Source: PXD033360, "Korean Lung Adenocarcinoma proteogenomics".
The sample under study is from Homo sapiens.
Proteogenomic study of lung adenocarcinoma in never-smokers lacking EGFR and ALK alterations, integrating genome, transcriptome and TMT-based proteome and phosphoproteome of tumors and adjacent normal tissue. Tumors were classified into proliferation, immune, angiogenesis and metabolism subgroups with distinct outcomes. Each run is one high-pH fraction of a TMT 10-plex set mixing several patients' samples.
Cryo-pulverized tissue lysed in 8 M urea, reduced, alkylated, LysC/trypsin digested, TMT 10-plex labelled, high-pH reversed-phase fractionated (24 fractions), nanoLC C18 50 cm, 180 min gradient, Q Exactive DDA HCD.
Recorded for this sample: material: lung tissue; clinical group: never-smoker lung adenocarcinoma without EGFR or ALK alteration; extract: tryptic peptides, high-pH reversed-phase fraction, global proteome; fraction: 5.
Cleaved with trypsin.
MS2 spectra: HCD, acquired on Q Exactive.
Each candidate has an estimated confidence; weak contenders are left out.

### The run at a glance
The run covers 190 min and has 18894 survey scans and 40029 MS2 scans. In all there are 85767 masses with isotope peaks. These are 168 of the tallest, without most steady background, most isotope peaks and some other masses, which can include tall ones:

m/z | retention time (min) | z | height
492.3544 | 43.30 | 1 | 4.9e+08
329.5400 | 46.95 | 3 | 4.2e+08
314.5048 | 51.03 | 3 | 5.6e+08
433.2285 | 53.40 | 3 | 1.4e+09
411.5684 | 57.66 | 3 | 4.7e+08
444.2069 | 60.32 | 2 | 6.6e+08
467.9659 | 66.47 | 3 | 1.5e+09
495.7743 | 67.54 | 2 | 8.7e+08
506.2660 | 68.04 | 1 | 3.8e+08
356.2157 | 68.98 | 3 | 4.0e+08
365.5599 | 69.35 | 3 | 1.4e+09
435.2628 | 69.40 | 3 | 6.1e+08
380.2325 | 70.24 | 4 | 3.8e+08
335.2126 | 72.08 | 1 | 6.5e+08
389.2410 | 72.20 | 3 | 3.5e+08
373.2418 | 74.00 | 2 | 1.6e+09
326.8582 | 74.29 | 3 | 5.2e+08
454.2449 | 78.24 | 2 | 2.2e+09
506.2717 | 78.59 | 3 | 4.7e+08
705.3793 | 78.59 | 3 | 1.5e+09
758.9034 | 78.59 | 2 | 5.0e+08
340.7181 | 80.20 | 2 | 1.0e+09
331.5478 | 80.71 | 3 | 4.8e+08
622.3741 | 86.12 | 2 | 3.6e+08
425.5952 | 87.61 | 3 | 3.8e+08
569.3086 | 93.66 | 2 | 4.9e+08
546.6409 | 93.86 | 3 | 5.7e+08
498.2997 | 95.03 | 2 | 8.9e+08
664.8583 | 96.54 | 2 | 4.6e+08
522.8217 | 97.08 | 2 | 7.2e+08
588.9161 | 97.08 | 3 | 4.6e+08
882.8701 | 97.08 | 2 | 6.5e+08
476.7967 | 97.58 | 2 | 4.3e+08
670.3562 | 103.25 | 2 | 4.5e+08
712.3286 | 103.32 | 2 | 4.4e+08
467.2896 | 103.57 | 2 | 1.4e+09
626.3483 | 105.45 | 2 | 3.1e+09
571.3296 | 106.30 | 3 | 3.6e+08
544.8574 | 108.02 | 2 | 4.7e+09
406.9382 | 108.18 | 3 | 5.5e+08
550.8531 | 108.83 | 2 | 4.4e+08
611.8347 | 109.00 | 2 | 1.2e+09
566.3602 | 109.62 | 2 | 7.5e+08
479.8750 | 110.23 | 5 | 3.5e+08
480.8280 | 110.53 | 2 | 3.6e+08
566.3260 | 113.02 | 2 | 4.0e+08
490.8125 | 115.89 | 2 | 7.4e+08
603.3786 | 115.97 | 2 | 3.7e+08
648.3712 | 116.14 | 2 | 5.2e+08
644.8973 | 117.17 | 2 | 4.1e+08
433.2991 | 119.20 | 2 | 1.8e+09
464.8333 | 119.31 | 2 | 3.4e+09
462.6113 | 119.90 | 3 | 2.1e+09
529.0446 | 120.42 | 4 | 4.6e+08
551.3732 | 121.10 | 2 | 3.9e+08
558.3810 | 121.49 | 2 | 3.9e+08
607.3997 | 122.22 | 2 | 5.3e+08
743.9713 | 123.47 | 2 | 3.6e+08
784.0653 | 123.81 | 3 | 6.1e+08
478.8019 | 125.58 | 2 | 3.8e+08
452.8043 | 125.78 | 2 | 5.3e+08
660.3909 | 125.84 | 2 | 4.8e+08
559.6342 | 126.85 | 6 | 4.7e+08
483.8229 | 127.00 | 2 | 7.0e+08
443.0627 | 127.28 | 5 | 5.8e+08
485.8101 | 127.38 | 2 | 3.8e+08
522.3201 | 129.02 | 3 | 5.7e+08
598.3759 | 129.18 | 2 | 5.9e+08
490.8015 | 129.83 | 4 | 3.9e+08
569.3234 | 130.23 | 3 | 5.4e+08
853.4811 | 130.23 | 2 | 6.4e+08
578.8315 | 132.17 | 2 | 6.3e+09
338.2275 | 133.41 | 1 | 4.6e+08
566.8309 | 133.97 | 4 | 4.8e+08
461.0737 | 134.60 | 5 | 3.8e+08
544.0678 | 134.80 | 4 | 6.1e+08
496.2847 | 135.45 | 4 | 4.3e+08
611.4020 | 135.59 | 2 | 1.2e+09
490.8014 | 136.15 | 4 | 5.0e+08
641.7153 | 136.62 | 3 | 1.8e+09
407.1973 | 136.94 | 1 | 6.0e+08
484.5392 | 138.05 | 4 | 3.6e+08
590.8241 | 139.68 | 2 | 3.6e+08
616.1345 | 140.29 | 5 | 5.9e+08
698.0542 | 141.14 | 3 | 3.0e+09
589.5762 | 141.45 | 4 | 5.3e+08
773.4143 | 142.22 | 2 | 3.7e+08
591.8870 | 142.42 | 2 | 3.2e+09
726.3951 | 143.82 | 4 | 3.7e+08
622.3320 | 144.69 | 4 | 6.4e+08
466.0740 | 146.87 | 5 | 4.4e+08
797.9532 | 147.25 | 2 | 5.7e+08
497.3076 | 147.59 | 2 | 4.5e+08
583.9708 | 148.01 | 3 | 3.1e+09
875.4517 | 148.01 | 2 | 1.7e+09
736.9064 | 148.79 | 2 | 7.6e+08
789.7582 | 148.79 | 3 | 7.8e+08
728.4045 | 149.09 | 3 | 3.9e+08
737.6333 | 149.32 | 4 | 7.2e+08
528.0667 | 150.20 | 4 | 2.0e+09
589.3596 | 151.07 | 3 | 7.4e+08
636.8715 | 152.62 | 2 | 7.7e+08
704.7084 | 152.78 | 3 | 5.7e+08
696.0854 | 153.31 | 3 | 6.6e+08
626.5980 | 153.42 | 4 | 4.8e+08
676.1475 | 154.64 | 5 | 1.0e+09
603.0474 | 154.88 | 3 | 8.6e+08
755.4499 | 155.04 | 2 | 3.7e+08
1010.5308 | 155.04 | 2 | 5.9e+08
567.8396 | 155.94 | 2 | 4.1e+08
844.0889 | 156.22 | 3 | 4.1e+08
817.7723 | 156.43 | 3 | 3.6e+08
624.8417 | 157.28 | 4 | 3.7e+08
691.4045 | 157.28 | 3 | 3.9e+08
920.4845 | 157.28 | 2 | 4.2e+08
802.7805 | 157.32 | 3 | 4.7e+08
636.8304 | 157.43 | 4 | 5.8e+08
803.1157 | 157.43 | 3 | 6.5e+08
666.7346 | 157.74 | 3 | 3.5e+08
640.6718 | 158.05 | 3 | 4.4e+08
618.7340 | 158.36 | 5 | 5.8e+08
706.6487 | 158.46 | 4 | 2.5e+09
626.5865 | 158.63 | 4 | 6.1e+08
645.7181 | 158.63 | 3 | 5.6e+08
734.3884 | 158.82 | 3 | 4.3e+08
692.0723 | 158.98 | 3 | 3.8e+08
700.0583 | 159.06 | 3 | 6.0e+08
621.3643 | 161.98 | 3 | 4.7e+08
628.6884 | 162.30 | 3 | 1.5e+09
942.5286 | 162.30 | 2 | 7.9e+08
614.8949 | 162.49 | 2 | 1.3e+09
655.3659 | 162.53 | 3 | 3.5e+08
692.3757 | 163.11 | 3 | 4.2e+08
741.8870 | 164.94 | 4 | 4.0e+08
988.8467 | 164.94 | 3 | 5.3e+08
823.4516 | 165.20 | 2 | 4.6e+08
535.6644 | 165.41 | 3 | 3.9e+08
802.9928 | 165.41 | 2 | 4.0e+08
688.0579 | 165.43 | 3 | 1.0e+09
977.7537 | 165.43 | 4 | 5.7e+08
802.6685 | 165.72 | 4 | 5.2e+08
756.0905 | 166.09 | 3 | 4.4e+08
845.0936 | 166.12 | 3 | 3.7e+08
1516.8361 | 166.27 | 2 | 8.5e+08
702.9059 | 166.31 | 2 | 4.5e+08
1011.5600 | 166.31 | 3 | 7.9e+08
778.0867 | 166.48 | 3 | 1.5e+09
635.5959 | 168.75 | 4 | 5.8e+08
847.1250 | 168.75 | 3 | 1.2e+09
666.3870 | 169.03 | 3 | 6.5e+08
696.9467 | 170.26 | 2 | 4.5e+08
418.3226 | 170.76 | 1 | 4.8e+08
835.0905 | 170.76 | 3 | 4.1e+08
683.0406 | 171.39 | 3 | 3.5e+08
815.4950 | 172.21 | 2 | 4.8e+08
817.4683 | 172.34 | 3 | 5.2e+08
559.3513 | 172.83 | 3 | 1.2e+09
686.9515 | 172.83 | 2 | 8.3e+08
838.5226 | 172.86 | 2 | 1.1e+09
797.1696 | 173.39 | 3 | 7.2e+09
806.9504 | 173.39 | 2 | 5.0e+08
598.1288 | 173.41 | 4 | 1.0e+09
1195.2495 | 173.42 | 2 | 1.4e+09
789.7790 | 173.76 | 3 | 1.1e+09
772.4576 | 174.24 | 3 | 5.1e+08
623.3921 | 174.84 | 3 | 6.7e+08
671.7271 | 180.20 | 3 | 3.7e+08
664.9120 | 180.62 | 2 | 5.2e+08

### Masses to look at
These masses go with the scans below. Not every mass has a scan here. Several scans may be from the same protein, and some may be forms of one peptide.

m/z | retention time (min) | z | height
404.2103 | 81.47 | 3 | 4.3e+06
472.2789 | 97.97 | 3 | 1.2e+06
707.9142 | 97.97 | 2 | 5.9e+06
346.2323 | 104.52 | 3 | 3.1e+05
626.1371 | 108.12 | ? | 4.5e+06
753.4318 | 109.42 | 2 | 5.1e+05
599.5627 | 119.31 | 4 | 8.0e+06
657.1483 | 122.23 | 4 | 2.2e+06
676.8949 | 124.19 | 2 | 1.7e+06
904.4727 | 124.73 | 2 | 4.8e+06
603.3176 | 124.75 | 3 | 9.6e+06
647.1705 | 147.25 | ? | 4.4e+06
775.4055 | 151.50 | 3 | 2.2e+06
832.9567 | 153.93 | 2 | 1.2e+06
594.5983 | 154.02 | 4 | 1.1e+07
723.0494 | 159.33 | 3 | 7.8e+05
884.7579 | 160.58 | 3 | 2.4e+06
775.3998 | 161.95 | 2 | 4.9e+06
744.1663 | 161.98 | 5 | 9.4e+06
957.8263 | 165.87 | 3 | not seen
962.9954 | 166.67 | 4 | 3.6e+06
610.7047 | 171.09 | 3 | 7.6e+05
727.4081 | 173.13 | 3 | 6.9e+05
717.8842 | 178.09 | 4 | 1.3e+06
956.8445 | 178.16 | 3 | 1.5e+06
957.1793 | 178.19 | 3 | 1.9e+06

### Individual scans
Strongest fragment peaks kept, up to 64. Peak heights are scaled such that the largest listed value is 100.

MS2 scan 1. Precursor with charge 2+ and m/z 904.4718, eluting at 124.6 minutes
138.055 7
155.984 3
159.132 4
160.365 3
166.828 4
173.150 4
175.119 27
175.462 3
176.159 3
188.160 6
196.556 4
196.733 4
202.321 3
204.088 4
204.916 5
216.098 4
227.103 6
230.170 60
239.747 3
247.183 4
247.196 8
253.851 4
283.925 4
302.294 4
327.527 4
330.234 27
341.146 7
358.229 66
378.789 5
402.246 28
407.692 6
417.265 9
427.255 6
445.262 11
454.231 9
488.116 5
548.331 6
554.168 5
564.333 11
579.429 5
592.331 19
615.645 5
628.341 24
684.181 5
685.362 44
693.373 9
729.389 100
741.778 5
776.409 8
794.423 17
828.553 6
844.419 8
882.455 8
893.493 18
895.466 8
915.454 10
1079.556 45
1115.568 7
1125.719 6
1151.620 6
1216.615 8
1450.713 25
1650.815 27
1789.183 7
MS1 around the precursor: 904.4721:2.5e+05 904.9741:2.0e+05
Top hit: [+229.1629]-QSFTTVADTPENLR, probability 99%
From: a variant or close relative of LIM and SH3 domain protein 1 (LASP1, Q14847)
Ions assigned:
  175.12 y1
  227.10 int(PE)
  230.17 tag ion
  330.23 a1
  341.15 int(PEN)
  358.23 b1
  402.25 y3
  417.27 a2
  427.26 b2-18
  445.26 b2
  454.23 int(PENL)
  564.33 a3
  592.33 b3
  628.34 y5
  693.37 b4
  729.39 y6
  776.41 b5-18
  794.42 b5
  844.42 y7
  893.49 b6
  895.47 precursor-18^2
  915.45 y8
  1079.56 b8
  1115.57 y10
  1216.62 y11
  1450.71 y13

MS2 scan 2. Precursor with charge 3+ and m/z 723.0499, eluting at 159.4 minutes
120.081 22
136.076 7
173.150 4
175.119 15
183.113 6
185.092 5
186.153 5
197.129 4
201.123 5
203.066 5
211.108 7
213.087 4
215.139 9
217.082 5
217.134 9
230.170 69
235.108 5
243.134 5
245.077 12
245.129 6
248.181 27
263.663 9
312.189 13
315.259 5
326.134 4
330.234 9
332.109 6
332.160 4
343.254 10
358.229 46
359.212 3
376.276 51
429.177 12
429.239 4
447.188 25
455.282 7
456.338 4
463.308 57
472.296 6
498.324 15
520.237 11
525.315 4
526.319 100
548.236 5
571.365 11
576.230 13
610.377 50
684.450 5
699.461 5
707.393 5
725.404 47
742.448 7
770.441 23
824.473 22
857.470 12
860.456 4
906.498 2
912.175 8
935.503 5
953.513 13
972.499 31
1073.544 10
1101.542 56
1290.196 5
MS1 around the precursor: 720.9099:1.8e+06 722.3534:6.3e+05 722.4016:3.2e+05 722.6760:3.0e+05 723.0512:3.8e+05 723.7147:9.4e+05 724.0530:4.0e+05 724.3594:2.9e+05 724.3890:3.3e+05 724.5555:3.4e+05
Top hit: [+229.1629]-QPAPFSDEIEVDFSK[+229.1629], probability 99%
From: Choline-phosphate cytidylyltransferase A (PCYT1A, P49585)
Ions assigned:
  120.08 imm(F)
  203.07 int(SD)
  215.14 int(EI-28)
  217.08 int(DE-28)
  217.13 int(PF-28)
  230.17 tag ion
  235.11 int(FS)
  243.13 int(EI)
  245.08 int(DE)
  245.13 int(PF)
  330.23 a1
  332.11 int(SDE)
  332.16 int(PFS)
  358.23 b1
  376.28 y1
  447.19 int(PFSD)
  455.28 b2
  463.31 y2
  498.32 a3
  526.32 b3
  576.23 int(PFSDE)
  610.38 y3
  707.39 y4-18
  725.40 y4
  742.45 a5
  770.44 b5
  824.47 y5
  857.47 b6
  935.50 y6-18
  953.51 y6
  972.50 b7
  1073.54 a8
  1101.54 b8

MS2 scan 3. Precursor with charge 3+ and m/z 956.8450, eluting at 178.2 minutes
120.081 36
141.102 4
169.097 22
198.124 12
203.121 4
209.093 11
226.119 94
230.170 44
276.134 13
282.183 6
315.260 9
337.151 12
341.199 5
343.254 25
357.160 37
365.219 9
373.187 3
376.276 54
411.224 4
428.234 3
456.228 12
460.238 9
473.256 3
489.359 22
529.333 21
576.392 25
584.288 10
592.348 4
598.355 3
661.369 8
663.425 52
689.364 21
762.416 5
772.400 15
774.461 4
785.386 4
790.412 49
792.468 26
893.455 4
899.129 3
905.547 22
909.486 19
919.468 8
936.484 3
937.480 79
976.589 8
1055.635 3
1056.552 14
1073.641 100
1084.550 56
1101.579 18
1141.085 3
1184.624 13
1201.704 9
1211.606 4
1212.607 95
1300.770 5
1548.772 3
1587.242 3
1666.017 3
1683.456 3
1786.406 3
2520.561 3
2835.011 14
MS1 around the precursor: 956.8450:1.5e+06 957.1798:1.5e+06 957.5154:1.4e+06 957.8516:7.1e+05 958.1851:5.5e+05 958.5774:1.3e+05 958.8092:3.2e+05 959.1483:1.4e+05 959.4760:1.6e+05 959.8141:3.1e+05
Top hit: [+229.1629]-LWC[+57.0215]TFFQPQMVQPALESSLK[+229.1629], probability 99%
From: Aldo-keto reductase family 1 member C4 (AKR1C4, P17516)
Ions assigned:
  120.08 imm(F)
  141.10 int(PA-28)
  169.10 int(PA)
  198.12 int(QP-28)
  226.12 int(QP)
  230.17 tag ion
  276.13 int(FQ)
  282.18 int(PAL)
  315.26 a1
  343.25 b1
  357.16 int(PQM)
  373.19 int(FQP)
  376.28 y1
  411.22 int(PALE)
  456.23 int(PQMV)
  489.36 y2
  529.33 b2
  576.39 y3
  584.29 int(PQMVQ)
  592.35 y9-18^2
  661.37 a3
  663.43 y4
  689.36 b3
  762.42 a4
  772.40 b4-18
  774.46 y5-18
  790.41 b4
  792.47 y5
  905.55 y6
  909.49 a5
  919.47 b5-18
  937.48 b5
  976.59 y7
  1055.64 y8-18
  1056.55 a6
  1073.64 y8
  1084.55 b6
  1201.70 y9
  1212.61 b7
  1300.77 y10

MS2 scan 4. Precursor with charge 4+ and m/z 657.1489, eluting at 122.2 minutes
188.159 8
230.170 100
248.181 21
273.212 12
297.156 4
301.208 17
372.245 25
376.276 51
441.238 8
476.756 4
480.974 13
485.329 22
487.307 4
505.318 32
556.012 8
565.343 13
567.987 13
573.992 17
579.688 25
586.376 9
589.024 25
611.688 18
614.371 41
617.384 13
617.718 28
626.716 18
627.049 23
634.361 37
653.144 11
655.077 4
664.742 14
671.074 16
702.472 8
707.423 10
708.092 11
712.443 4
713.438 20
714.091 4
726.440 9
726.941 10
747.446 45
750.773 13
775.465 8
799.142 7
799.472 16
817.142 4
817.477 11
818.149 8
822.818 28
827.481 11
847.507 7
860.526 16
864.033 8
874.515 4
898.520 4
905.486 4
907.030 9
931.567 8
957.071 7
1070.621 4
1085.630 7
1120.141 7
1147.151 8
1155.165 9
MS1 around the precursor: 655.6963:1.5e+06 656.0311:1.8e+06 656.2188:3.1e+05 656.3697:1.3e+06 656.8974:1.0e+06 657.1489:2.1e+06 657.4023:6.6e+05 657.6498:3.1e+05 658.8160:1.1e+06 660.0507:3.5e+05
Top hit: [+229.1629]-AAIEVNAGRK[+229.1629]PQAILEEK[+229.1629] at M+1, probability 99%
From: Actin filament-associated protein 1 (AFAP1, Q8N556)
Ions assigned:
  230.17 tag ion
  273.21 a1
  297.16 int(PQA)
  301.21 b1
  372.25 b2
  376.28 y1
  485.33 b3
  487.31 y2-18
  505.32 y2
  565.34 b12^3
  586.38 a4
  589.02 b13^3
  614.37 b4
  626.72 b14^3
  627.05 b14^3 iso1
  634.36 y3
  671.07 y14^3
  707.42 b16^3
  713.44 b5
  714.09 y15^3
  726.44 b10-17^2
  726.94 b10-17^2 iso1
  747.45 y4
  775.47 y17^3
  827.48 b6
  847.51 b12^2
  860.53 y5
  864.03 y11^2
  874.52 b13-17^2
  898.52 b7
  931.57 y6
  1070.62 y15^2

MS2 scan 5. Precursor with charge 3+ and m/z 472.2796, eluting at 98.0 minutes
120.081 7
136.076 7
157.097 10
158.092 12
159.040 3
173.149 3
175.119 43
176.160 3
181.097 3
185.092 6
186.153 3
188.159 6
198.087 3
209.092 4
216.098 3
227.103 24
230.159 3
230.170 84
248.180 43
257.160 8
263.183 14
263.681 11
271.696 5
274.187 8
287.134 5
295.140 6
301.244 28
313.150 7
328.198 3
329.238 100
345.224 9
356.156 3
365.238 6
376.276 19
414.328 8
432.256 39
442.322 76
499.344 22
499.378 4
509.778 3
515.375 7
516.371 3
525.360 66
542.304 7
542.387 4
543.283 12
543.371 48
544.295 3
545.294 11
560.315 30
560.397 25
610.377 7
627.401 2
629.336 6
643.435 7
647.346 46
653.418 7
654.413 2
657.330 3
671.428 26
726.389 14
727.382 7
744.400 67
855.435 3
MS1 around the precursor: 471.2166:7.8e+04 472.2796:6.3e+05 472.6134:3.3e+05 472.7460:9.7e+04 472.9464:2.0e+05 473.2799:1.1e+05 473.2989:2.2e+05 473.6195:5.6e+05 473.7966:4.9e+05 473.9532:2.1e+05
Top hit: [+229.1629]-VLTQPSQSAVR, probability 99%
From: Conserved oligomeric Golgi complex subunit 5 (COG5, Q9UP83)
Ions assigned:
  157.10 int(PS-28)
  158.09 y1-17
  175.12 y1
  185.09 int(PS)
  198.09 int(SQ-18)
  216.10 int(SQ)
  230.17 tag ion
  257.16 y2-17
  274.19 y2
  287.13 int(QSA)
  295.14 int(QPS-18)
  301.24 a1
  313.15 int(QPS)
  328.20 y3-17
  329.24 b1
  345.22 y3
  414.33 a2
  432.26 y4
  442.32 b2
  515.38 a3
  525.36 b3-18
  542.30 y5-18
  543.28 y5-17
  543.37 b3
  560.32 y5
  629.34 y6-18
  643.44 a4
  647.35 y6
  653.42 b4-18
  671.43 b4
  726.39 y7-18
  744.40 y7
  855.44 y8-17

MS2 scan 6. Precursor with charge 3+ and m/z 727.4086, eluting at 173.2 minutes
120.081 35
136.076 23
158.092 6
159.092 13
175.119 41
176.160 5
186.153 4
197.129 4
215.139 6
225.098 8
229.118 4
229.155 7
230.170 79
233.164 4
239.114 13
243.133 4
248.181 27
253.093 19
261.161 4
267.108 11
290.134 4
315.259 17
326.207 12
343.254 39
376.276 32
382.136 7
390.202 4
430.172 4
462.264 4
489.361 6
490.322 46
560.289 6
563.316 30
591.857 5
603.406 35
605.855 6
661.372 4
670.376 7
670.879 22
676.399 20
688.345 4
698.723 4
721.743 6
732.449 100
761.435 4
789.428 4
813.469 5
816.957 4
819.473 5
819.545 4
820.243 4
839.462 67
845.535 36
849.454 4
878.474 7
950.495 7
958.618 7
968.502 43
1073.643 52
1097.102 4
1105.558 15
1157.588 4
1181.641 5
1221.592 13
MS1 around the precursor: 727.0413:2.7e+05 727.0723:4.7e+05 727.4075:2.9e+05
Top hit: [+229.1629]-LFLELLDHEYLTSTVR at M+2, probability 99%
From: Actin filament-associated protein 1 (AFAP1, Q8N556)
Ions assigned:
  120.08 imm(F)
  136.08 imm(Y)
  158.09 y1-17
  175.12 y1
  197.13 int(LT-18)
  215.14 int(LT)
  225.10 int(DH-28)
  229.12 int(LD)
  230.17 tag ion
  233.16 int(FL-28)
  239.11 int(HE-28)
  243.13 int(LE)
  253.09 int(DH)
  261.16 int(FL)
  267.11 int(HE)
  290.13 int(TST)
  315.26 a1
  343.25 b1
  382.14 int(DHE)
  390.20 int(FLE)
  430.17 int(HEY)
  462.26 y4
  490.32 b2
  563.32 y5
  603.41 b3
  605.86 b8^2
  661.37 b9-18^2
  670.38 b9^2
  670.88 b9^2 iso1
  676.40 y6
  732.45 b4
  839.46 y7
  845.54 b5
  950.50 y8-18
  958.62 b6
  968.50 y8
  1073.64 b7
  1105.56 y9

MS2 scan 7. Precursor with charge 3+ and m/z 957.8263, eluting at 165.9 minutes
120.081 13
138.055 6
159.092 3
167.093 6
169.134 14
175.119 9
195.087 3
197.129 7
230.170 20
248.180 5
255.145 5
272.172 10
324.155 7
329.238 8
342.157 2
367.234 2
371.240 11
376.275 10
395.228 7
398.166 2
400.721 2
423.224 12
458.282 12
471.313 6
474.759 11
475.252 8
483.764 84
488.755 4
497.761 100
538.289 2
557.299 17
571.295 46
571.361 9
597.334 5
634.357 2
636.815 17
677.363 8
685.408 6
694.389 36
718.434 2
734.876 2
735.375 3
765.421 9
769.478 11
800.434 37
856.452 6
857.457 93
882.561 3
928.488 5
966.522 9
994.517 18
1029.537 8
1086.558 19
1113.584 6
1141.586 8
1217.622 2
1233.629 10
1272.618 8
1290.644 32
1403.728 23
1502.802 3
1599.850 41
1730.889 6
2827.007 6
Top hit: [+229.1629]-VELNDGHFMPVLGFGTYAPPEVPR, probability 99%
From: Aldo-keto reductase family 1 member C4 (AKR1C4, P17516)
Ions assigned:
  120.08 imm(F)
  167.09 int(GH-28)
  169.13 int(PV-28)
  175.12 y1
  195.09 int(GH)
  197.13 int(PV)
  230.17 tag ion
  255.15 y2-17
  272.17 y2
  324.16 int(PPE)
  329.24 b1
  342.16 int(GHF)
  367.23 int(PVLG)
  371.24 y3
  423.22 int(PPEV)
  458.28 b2
  488.76 b7-18^2
  497.76 b7^2
  571.30 b8^2
  571.36 b3
  597.33 y5
  636.82 b9^2
  677.36 y6-17
  685.41 b4
  694.39 y6
  734.88 b11^2
  735.38 b11^2 iso1
  765.42 y7
  800.43 b5
  857.46 b6
  928.49 y8
  966.52 a7
  994.52 b7
  1029.54 y9
  1086.56 y10
  1113.58 a8
  1141.59 b8
  1233.63 y11
  1272.62 b9
  1290.64 y12
  1403.73 y13
  1502.80 y14
  1599.85 y15
  1730.89 y16

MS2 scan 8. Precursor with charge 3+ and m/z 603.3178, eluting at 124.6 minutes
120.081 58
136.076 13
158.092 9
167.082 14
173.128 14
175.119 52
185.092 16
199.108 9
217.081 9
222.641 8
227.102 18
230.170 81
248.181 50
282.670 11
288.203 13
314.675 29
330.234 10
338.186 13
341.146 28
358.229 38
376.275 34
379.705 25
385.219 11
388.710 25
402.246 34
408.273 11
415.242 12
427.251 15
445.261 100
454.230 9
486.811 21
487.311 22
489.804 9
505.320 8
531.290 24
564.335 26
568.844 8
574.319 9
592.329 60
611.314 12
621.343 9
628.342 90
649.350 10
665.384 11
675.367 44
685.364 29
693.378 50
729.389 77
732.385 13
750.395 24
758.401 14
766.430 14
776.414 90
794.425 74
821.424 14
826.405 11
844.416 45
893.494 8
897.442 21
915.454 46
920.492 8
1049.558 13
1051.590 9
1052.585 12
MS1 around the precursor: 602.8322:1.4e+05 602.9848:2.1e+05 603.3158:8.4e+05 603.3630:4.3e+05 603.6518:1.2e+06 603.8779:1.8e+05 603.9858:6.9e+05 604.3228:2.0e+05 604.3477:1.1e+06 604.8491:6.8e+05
The same neutral mass as scan 1, in a different charge state and at about the same time. Shared peaks include scan 1's b5, b6, y1, y3, y5, y6, y7 and y8.
Top hit: [+229.1629]-QSFTTVADTPENLR, probability 99%
From: a variant or close relative of LIM and SH3 domain protein 1 (LASP1, Q14847)
Ions assigned:
  120.08 imm(F)
  158.09 y1-17
  175.12 y1
  199.11 int(TP)
  217.08 int(DT)
  227.10 int(PE)
  230.17 tag ion
  288.20 y2
  314.68 y5^2
  330.23 a1
  341.15 int(PEN)
  358.23 b1
  385.22 y3-17
  402.25 y3
  427.25 b2-18
  445.26 b2
  454.23 int(PENL)
  531.29 y4
  564.34 a3
  574.32 b3-18
  592.33 b3
  611.31 y5-17
  628.34 y5
  665.38 a4
  675.37 b4-18
  693.38 b4
  729.39 y6
  766.43 a5
  776.41 b5-18
  794.43 b5
  826.41 y7-18
  844.42 y7
  893.49 b6
  897.44 y8-18
  915.45 y8

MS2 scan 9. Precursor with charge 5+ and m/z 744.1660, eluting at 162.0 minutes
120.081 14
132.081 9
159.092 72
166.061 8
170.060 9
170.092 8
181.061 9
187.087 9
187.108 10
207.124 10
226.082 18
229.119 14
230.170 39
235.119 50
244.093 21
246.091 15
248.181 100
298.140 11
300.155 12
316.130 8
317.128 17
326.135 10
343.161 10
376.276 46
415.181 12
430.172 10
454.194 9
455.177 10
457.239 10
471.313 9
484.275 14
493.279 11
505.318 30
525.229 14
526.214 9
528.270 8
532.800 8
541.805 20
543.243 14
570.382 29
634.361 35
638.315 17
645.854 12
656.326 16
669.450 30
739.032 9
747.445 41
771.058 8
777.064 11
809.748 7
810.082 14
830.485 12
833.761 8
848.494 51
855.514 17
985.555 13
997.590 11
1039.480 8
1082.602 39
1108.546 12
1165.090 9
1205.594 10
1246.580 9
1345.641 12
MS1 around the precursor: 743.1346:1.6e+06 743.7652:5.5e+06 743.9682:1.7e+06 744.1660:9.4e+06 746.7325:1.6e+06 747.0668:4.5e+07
Top hit: [+229.1629]-QDVEALWENMAVIDC[+57.0215]FASDHAPHTLEEK[+229.1629] at M+3, probability 70%; alternatively [+229.1629]-Q[+0.9840]DVEALWENMAVIDC[+57.0215]FASDHAPHTLEEK[+229.1629] at M+2, probability 10%; alternatively [+229.1629]-QDVEALWEN[+0.9840]MAVIDC[+57.0215]FASDHAPHTLEEK[+229.1629] at M+2, probability 5%
From: Multifunctional protein CAD (CAD, P27708)
Ions assigned for the first candidate:
  120.08 imm(F)
  159.09 imm(W)
  230.17 tag ion
  300.16 int(VEA)
  317.13 int(NMA)
  376.28 y1
  415.18 int(DVEA)
  430.17 int(WEN)
  484.28 y6-18^2
  493.28 y6^2
  505.32 y2
  532.80 y7-18^2
  541.81 y7^2
  634.36 y3
  645.85 y9^2
  747.45 y4
  830.49 y5-18
  848.49 y5
  985.56 y6
  1082.60 y7

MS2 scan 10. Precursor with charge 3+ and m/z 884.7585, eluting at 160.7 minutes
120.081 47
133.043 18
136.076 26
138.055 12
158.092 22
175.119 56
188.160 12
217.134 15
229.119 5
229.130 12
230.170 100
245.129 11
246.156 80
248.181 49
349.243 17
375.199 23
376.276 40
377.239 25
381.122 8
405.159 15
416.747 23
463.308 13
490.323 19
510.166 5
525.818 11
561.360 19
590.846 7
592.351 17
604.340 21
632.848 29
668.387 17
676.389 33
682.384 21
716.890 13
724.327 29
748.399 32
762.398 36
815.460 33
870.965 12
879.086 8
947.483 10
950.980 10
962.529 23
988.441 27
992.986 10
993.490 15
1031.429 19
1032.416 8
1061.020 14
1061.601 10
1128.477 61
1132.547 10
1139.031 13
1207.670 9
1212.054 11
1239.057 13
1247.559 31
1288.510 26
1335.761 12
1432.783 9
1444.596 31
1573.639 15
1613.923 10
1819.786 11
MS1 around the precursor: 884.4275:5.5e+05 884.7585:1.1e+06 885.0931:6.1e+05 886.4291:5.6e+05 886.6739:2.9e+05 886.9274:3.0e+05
Top hit: [+229.1629]-FLADRFVEGVC[+57.0215]PFC[+57.0215]GYEEAR at M+1, probability 99%
From: Methionine--tRNA ligase, cytoplasmic (MARS1, P56192)
Ions assigned:
  120.08 imm(F)
  133.04 imm(C(cam))
  136.08 imm(Y)
  158.09 y1-17
  175.12 y1
  217.13 int(PF-28)
  229.12 int(VE)
  229.13 y2-17
  230.17 tag ion
  245.13 int(PF)
  246.16 y2
  349.24 a1
  375.20 y3
  377.24 b1
  381.12 int(C[+57.0215]GY)
  405.16 int(C[+57.0215]PF)
  416.75 b5^2
  490.32 b2
  510.17 int(C[+57.0215]GYE)
  561.36 b3
  604.34 b8^2
  632.85 b9^2
  676.39 b4
  682.38 b10^2
  724.33 y6
  762.40 b11^2
  815.46 b5-17
  962.53 b6-17
  988.44 y16^2
  992.99 b15^2
  993.49 b15^2 iso1
  1031.43 y8
  1061.60 b7-17
  1128.48 y9
  1139.03 b17^2
  1207.67 b8
  1288.51 y10
  1444.60 y12
  1573.64 y13
  1819.79 y15

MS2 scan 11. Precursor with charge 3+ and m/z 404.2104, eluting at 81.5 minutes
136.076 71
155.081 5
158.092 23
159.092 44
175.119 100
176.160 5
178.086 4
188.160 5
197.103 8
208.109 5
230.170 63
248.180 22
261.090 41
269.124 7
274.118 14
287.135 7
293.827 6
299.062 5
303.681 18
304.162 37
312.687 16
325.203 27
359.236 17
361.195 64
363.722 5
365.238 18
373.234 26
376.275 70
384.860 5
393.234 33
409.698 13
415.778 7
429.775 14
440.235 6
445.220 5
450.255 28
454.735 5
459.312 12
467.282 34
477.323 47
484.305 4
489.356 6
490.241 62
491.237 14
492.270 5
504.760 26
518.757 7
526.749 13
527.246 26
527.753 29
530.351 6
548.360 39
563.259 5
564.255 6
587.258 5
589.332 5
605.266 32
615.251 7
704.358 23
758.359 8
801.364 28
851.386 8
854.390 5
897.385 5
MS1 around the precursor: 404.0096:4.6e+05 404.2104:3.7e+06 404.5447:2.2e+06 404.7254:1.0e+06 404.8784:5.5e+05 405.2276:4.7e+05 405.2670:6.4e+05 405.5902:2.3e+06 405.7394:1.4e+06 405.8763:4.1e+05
Top hit: [+229.1629]-YGRDWER, probability 99%
From: 7-dehydrocholesterol reductase (DHCR7, Q9UBM7)
Ions assigned:
  136.08 imm(Y)
  158.09 y1-17
  159.09 imm(W)
  175.12 y1
  230.17 tag ion
  287.14 y2-17
  303.68 b3^2
  304.16 y2
  361.20 b4^2
  365.24 a1
  393.23 b1
  409.70 y6^2
  450.26 b2
  490.24 y3
  518.76 b6^2
  587.26 y4-18
  589.33 b3-17
  605.27 y4
  704.36 b4-17
  801.36 y6-17

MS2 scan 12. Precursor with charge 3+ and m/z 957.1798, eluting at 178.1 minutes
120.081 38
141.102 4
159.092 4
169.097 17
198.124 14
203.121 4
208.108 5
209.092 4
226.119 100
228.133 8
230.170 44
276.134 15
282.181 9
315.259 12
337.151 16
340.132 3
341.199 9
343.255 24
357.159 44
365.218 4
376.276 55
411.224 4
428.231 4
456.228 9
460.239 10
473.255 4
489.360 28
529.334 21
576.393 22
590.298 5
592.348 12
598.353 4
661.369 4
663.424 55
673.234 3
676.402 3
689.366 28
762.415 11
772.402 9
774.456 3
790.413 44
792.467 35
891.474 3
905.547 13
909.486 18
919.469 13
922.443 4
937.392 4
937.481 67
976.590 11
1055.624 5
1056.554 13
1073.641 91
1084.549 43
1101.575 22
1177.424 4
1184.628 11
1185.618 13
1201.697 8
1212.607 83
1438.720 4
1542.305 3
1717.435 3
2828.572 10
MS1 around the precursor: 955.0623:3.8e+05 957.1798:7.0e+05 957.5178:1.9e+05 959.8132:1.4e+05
Top hit: [+229.1629]-LWC[+57.0215]TFFQPQMVQPALESSLK[+229.1629] at M+1, probability 98%
From: Aldo-keto reductase family 1 member C4 (AKR1C4, P17516)
Ions assigned:
  120.08 imm(F)
  141.10 int(PA-28)
  159.09 imm(W)
  169.10 int(PA)
  198.12 int(QP-28)
  226.12 int(QP)
  228.13 int(VQ)
  230.17 tag ion
  276.13 int(FQ)
  282.18 int(PAL)
  315.26 a1
  343.26 b1
  357.16 int(PQM)
  376.28 y1
  411.22 int(PALE)
  456.23 int(PQMV)
  489.36 y2
  529.33 b2
  576.39 y3
  592.35 y9-18^2
  661.37 a3
  663.42 y4
  689.37 b3
  762.42 a4
  772.40 b4-18
  774.46 y5-18
  790.41 b4
  792.47 y5
  905.55 y6
  909.49 a5
  919.47 b5-18
  937.48 b5
  976.59 y7
  1055.62 y8-18
  1056.55 a6
  1073.64 y8
  1084.55 b6
  1201.70 y9
  1212.61 b7

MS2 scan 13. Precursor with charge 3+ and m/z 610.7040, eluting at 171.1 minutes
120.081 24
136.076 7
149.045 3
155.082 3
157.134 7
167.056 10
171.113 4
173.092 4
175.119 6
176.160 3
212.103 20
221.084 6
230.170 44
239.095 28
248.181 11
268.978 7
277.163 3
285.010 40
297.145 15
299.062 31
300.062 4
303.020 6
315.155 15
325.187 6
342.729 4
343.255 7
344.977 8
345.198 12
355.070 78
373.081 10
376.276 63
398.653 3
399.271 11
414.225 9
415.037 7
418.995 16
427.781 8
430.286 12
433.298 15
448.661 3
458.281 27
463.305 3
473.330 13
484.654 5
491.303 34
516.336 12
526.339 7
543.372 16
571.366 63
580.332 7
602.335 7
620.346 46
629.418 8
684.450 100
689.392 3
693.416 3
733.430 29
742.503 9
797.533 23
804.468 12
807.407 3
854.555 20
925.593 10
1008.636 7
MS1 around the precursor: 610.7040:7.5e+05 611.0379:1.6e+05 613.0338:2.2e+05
Top hit: [+229.1629]-DLILLGATAIEDK[+229.1629], probability 99%
From: Phospholipid-transporting ATPase IC (ATP8B1, O43520)
Ions assigned:
  155.08 int(AT-18)
  171.11 int(LG)
  173.09 int(AT)
  230.17 tag ion
  345.20 b1
  376.28 y1
  430.29 a2
  458.28 b2
  491.30 y2
  543.37 a3
  571.37 b3
  602.34 y3-18
  620.35 y3
  684.45 b4
  733.43 y4
  797.53 b5
  804.47 y5
  854.56 b6
  925.59 b7
  1008.64 b8-18

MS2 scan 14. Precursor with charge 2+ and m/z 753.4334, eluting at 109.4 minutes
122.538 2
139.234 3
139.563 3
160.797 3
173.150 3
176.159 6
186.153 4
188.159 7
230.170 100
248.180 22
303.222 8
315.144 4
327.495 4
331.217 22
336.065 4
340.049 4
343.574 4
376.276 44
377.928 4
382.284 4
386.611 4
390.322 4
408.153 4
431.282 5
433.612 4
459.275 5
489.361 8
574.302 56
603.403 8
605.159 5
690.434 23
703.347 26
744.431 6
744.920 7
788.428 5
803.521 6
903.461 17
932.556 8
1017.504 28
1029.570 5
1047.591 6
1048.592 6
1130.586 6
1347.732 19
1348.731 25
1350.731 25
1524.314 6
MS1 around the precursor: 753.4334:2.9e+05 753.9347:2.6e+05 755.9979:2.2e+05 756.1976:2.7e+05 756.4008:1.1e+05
Top hit: [+229.1629]-TQDQ[+0.9840]ISNIK[+229.1629], probability 99%
From: LIM and SH3 domain protein 1 (LASP1, Q14847)
Ions assigned:
  230.17 tag ion
  303.22 a1
  331.22 b1
  376.28 y1
  431.28 a2
  459.28 b2
  489.36 y2
  574.30 b3
  603.40 y3
  690.43 y4
  703.35 b4
  744.43 precursor-18^2
  744.92 precursor-17^2
  803.52 y5
  903.46 b6
  932.56 y6
  1017.50 b7
  1029.57 y7-18
  1047.59 y7
  1048.59 y7 iso1
  1130.59 b8

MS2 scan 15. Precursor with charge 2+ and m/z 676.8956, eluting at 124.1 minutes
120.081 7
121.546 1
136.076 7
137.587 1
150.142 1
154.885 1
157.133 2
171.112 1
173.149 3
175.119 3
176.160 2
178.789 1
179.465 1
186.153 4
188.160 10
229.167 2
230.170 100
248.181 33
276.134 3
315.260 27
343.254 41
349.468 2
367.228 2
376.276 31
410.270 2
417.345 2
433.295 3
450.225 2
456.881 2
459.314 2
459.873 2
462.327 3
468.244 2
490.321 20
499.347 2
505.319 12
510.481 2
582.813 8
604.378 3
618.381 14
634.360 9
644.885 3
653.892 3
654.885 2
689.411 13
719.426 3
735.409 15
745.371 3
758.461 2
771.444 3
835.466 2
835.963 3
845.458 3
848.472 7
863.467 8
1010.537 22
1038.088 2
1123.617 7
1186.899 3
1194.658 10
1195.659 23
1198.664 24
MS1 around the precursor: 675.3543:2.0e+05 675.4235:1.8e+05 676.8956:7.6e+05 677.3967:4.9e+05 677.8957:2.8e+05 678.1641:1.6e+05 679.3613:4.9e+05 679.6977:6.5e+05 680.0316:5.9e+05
Top hit: [+229.1629]-LFQTEEK[+229.1629], probability 50%; alternatively [+229.1629]-IFQTEEK[+229.1629], probability 50%
From: Zinc finger protein 761 (ZNF761, Q86XN6) (or a close relative)
Ions assigned for the first candidate:
  120.08 imm(F)
  230.17 tag ion
  276.13 int(FQ)
  315.26 a1
  343.25 b1
  376.28 y1
  462.33 a2
  490.32 b2
  505.32 y2
  618.38 b3
  634.36 y3
  719.43 b4
  735.41 y4
  845.46 y5-18
  848.47 b5
  863.47 y5
  1010.54 y6

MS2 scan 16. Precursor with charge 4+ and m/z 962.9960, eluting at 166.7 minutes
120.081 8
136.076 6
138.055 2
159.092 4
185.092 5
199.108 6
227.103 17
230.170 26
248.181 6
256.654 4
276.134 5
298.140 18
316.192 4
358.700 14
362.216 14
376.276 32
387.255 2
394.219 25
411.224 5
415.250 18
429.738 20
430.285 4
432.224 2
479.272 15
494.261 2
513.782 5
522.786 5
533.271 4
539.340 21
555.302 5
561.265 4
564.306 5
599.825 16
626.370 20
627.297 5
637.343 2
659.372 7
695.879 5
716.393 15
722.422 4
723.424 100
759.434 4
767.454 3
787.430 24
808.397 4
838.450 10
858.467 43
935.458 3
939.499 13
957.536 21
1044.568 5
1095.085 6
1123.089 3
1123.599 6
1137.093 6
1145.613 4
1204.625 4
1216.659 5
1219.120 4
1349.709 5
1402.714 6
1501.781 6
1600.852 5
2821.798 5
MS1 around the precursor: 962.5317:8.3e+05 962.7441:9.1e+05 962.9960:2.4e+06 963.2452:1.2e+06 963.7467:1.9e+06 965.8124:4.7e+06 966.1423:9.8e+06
Top hit: [+229.1629]-GQPFGAAVSTAGEVVFQTGM[+15.9949]VGYPEALTDPSYK[+229.1629], probability 99%
From: Multifunctional protein CAD (CAD, P27708)
Ions assigned:
  120.08 imm(F)
  136.08 imm(Y)
  185.09 int(PS)
  199.11 int(PE-28)
  227.10 int(PE)
  230.17 tag ion
  276.13 int(FQ)
  298.14 int(PEA)
  362.22 y4^2
  376.28 y1
  387.26 a2
  411.22 int(PEAL)
  415.25 b2
  539.34 y2
  626.37 y3
  627.30 int(PEALTD)
  659.37 b4
  716.39 b5
  723.42 y4
  759.43 a6
  787.43 b6
  838.45 y5
  858.47 b7
  939.50 y6
  957.54 b8
  1044.57 b9
  1145.61 b10
  1216.66 b11
  1349.71 y10
  1402.71 b13
  1501.78 b14
  1600.85 b15

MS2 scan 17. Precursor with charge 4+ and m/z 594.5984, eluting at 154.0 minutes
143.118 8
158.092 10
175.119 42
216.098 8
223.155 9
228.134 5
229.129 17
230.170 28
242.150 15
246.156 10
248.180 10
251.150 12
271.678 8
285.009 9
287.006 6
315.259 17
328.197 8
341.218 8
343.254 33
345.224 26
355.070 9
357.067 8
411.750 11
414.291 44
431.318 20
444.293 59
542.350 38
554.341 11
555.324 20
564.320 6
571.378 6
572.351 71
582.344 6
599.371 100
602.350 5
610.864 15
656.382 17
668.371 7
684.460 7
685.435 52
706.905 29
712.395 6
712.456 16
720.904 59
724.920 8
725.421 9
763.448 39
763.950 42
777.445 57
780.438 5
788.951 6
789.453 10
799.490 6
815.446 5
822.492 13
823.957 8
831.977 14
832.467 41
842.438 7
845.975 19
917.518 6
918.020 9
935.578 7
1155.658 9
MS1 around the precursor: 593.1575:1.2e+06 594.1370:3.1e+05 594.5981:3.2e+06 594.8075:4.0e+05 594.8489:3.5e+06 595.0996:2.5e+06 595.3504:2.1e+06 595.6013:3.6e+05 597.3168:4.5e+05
Top hit: [+229.1629]-LAQGISQLDRELHLQVVAR, probability 99%
From: Conserved oligomeric Golgi complex subunit 5 (COG5, Q9UP83)
Ions assigned:
  158.09 y1-17
  175.12 y1
  216.10 int(SQ)
  223.16 int(LH-28)
  228.13 int(QV)
  229.13 y2-17
  230.17 tag ion
  242.15 int(QL)
  246.16 y2
  251.15 int(LH)
  315.26 a1
  328.20 y3-17
  341.22 int(LQV)
  343.25 b1
  345.22 y3
  411.75 y7^2
  414.29 b2
  444.29 y4
  542.35 b3
  564.32 b13^3
  571.38 a4
  572.35 y5
  582.34 b4-17
  599.37 b4
  602.35 y10-17^2
  610.86 y10^2
  656.38 b10^2
  668.37 y11^2
  684.46 a5
  685.44 y6
  712.40 b11-17^2
  712.46 b5
  720.90 b11^2
  724.92 y12^2
  725.42 y12^2 iso1
  777.45 b12^2
  780.44 y13-17^2
  788.95 y13^2
  789.45 y13^2 iso1
  799.49 b6
  822.49 y7
  823.96 y14-17^2
  832.47 y14^2
  845.98 b13^2
  917.52 y16^2
  918.02 y16^2 iso1
  935.58 y8
  1155.66 b9

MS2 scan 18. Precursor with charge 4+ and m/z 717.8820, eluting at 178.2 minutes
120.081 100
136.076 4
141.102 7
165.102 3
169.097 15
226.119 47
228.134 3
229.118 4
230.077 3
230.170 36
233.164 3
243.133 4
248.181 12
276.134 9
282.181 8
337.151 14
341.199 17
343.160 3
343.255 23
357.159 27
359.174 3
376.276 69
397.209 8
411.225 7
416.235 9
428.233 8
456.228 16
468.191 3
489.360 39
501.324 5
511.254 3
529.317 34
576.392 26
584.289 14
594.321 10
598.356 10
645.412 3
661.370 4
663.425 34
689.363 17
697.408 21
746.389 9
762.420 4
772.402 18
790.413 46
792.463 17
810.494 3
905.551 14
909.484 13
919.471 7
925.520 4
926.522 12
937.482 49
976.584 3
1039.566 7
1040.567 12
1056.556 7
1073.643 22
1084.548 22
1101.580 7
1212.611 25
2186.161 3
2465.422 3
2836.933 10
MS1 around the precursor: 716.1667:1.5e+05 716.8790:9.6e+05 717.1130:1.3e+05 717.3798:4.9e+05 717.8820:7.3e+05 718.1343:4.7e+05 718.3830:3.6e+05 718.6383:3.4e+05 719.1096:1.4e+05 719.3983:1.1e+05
The same neutral mass as scan 3, in a different charge state and at about the same time. The peaks in common include scan 3's y1, y2, y3, y4, y5, y6, y7 and y8.
Top hit: [+229.1629]-LWC[+57.0215]TFFQPQMVQPALESSLK[+229.1629], probability 99%
From: Aldo-keto reductase family 1 member C4 (AKR1C4, P17516)
Ions assigned:
  120.08 imm(F)
  141.10 int(PA-28)
  169.10 int(PA)
  226.12 int(QP)
  228.13 int(VQ)
  230.17 tag ion
  243.13 int(LE)
  276.13 int(FQ)
  282.18 int(PAL)
  343.26 b1
  357.16 int(PQM)
  359.17 int(QMV)
  376.28 y1
  411.23 int(PALE)
  456.23 int(PQMV)
  489.36 y2
  576.39 y3
  584.29 int(PQMVQ)
  645.41 y4-18
  661.37 a3
  663.43 y4
  689.36 b3
  762.42 a4
  772.40 b4-18
  790.41 b4
  792.46 y5
  905.55 y6
  909.48 a5
  919.47 b5-18
  937.48 b5
  976.58 y7
  1056.56 a6
  1073.64 y8
  1084.55 b6
  1212.61 b7

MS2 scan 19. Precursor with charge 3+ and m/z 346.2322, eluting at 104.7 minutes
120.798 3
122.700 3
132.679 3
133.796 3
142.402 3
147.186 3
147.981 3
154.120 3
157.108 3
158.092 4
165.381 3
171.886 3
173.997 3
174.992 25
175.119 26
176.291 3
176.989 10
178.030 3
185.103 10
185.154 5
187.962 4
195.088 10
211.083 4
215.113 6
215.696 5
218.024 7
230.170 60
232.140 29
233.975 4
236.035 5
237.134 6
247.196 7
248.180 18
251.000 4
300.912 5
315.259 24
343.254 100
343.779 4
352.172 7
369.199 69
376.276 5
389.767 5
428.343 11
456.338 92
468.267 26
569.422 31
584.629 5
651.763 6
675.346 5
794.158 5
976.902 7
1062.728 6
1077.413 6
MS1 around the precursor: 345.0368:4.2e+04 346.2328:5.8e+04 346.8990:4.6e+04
Top hit: [+229.1629]-LLLVHGR, probability 99%
From: Phospholipid-transporting ATPase IC (ATP8B1, O43520) (or a close relative)
Ions assigned:
  157.11 y1-18
  158.09 y1-17
  175.12 y1
  185.10 y3^2
  195.09 int(HG)
  215.11 y2-17
  230.17 tag ion
  232.14 y2
  237.13 int(VH)
  315.26 a1
  343.25 b1
  352.17 y3-17
  369.20 y3
  428.34 a2
  456.34 b2
  468.27 y4
  569.42 b3

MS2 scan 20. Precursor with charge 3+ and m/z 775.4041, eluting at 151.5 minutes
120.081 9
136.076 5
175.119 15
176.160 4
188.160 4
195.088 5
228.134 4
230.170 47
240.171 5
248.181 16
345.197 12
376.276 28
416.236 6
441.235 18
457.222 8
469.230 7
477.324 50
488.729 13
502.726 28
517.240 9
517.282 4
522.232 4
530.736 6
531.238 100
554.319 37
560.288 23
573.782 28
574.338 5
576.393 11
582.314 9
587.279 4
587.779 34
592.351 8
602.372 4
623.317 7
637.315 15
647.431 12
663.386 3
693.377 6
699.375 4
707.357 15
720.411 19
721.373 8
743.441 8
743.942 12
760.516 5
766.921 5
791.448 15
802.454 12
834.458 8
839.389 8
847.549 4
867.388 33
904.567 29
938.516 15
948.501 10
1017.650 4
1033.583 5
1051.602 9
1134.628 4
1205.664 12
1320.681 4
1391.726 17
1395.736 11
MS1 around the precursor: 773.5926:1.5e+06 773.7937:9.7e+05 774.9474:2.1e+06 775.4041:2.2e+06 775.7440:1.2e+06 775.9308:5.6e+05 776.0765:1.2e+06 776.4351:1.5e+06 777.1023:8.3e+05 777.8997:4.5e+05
Top hit: [+229.1629]-NTDFC[+57.0215]HGLVIFAGADTK[+229.1629], probability 90%
From: Phospholipid-transporting ATPase IC (ATP8B1, O43520)
Ions assigned:
  120.08 imm(F)
  195.09 int(HG)
  230.17 tag ion
  376.28 y1
  477.32 y2
  502.73 b6^2
  522.23 b7-18^2
  531.24 b7^2
  560.29 b3
  574.34 y3-18
  587.78 b8^2
  592.35 y3
  637.32 b9^2
  663.39 y4
  707.36 b4
  720.41 y5
  791.45 y6
  839.39 a5
  867.39 b5
  938.52 y7
  1033.58 y8-18
  1051.60 y8

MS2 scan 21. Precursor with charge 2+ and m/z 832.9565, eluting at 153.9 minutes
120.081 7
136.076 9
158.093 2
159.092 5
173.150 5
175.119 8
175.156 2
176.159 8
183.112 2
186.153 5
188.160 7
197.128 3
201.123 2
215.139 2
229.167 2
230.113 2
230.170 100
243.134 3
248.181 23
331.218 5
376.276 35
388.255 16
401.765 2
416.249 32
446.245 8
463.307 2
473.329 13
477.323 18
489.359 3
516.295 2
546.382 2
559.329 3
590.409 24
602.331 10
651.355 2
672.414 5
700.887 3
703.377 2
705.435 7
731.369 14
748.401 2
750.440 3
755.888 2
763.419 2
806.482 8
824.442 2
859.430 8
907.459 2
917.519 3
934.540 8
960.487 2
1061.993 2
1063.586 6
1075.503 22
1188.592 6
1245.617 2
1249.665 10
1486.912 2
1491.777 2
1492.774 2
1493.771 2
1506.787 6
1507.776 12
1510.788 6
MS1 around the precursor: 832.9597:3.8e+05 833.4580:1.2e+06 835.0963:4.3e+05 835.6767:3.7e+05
Top hit: [+229.1629]-WWEQTDLTK[+229.1629], probability 99%
From: Leucine-rich repeat-containing protein 40 (LRRC40, Q9H9A6)
Ions assigned:
  159.09 imm(W)
  197.13 int(LT-18)
  215.14 int(LT)
  230.11 int(QT)
  230.17 tag ion
  376.28 y1
  388.26 a1
  416.25 b1
  477.32 y2
  590.41 y3
  602.33 b2
  703.38 a3
  705.44 y4
  731.37 b3
  806.48 y5
  824.44 precursor-17^2
  859.43 b4
  917.52 y6-17
  934.54 y6
  1063.59 y7
  1075.50 b6
  1188.59 b7
  1249.67 y8

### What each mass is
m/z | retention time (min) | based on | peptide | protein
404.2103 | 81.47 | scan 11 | [+229.1629]-YGRDWER | DHCR7
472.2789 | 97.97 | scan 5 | [+229.1629]-VLTQPSQSAVR | COG5
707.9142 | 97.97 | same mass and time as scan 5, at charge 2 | [+229.1629]-VLTQPSQSAVR | COG5
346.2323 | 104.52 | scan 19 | [+229.1629]-LLLVHGR | ATP8B1 (or a close relative)
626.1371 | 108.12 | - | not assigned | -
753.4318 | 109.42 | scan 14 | [+229.1629]-TQDQ[+0.9840]ISNIK[+229.1629] | LASP1
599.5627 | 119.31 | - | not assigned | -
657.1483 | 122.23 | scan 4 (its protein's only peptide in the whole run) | [+229.1629]-AAIEVNAGRK[+229.1629]PQAILEEK[+229.1629] at M+1 | AFAP1 (rests on one peptide)
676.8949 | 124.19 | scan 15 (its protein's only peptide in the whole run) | [+229.1629]-LFQTEEK[+229.1629] (I or L uncertain) | ZNF761 (or a close relative) (rests on one peptide)
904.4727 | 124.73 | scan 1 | [+229.1629]-QSFTTVADTPENLR | a variant or close relative of LASP1
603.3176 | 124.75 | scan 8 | [+229.1629]-QSFTTVADTPENLR | a variant or close relative of LASP1
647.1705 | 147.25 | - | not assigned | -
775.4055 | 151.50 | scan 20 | [+229.1629]-NTDFC[+57.0215]HGLVIFAGADTK[+229.1629] | ATP8B1
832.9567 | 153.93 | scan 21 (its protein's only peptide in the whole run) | [+229.1629]-WWEQTDLTK[+229.1629] | LRRC40 (rests on one peptide)
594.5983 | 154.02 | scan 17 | [+229.1629]-LAQGISQLDRELHLQVVAR | COG5
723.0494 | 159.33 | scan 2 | [+229.1629]-QPAPFSDEIEVDFSK[+229.1629] | PCYT1A
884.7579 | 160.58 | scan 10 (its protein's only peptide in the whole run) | [+229.1629]-FLADRFVEGVC[+57.0215]PFC[+57.0215]GYEEAR at M+1 | MARS1 (rests on one peptide)
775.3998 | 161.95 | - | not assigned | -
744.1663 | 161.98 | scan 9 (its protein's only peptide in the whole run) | [+229.1629]-QDVEALWENMAVIDC[+57.0215]FASDHAPHTLEEK[+229.1629] at M+3 (uncertain) | CAD (rests on one peptide)
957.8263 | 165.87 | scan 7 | [+229.1629]-VELNDGHFMPVLGFGTYAPPEVPR | AKR1C4
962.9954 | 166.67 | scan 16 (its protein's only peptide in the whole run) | [+229.1629]-GQPFGAAVSTAGEVVFQTGM[+15.9949]VGYPEALTDPSYK[+229.1629] | CAD (rests on one peptide)
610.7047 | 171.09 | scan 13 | [+229.1629]-DLILLGATAIEDK[+229.1629] | ATP8B1
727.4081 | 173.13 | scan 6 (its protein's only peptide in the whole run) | [+229.1629]-LFLELLDHEYLTSTVR at M+2 | AFAP1 (rests on one peptide)
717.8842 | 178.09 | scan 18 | [+229.1629]-LWC[+57.0215]TFFQPQMVQPALESSLK[+229.1629] | AKR1C4
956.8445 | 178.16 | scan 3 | [+229.1629]-LWC[+57.0215]TFFQPQMVQPALESSLK[+229.1629] | AKR1C4
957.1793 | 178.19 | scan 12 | [+229.1629]-LWC[+57.0215]TFFQPQMVQPALESSLK[+229.1629] at M+1 | AKR1C4

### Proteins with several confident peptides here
- Scans 1, 8 and 14: 2 peptides of LIM and SH3 domain protein 1 (LASP1, Q14847) or of its close relatives.
- Scans 3, 7, 12 and 18: 2 peptides of Aldo-keto reductase family 1 member C4 (AKR1C4, P17516). These scans cover residues 8-31 and 85-104 of its 323 residues.
- Scans 4 and 6: 2 peptides of Actin filament-associated protein 1 (AFAP1, Q8N556). These scans cover residues 10-25 and 597-614 of its 730 residues.
- Scans 5 and 17: 2 peptides of Conserved oligomeric Golgi complex subunit 5 (COG5, Q9UP83). These scans cover residues 95-113 and 299-309 of its 860 residues.
- Scans 9 and 16: 2 peptides of Multifunctional protein CAD (CAD, P27708). These scans cover residues 14-46 and 1668-1695 of its 2225 residues.
- Scans 13, 19 and 20: 3 peptides of Phospholipid-transporting ATPase IC (ATP8B1, O43520). These scans cover residues 302-318, 697-709 and 935-941 of its 1251 residues. 1 of the peptides could also come from a close relative.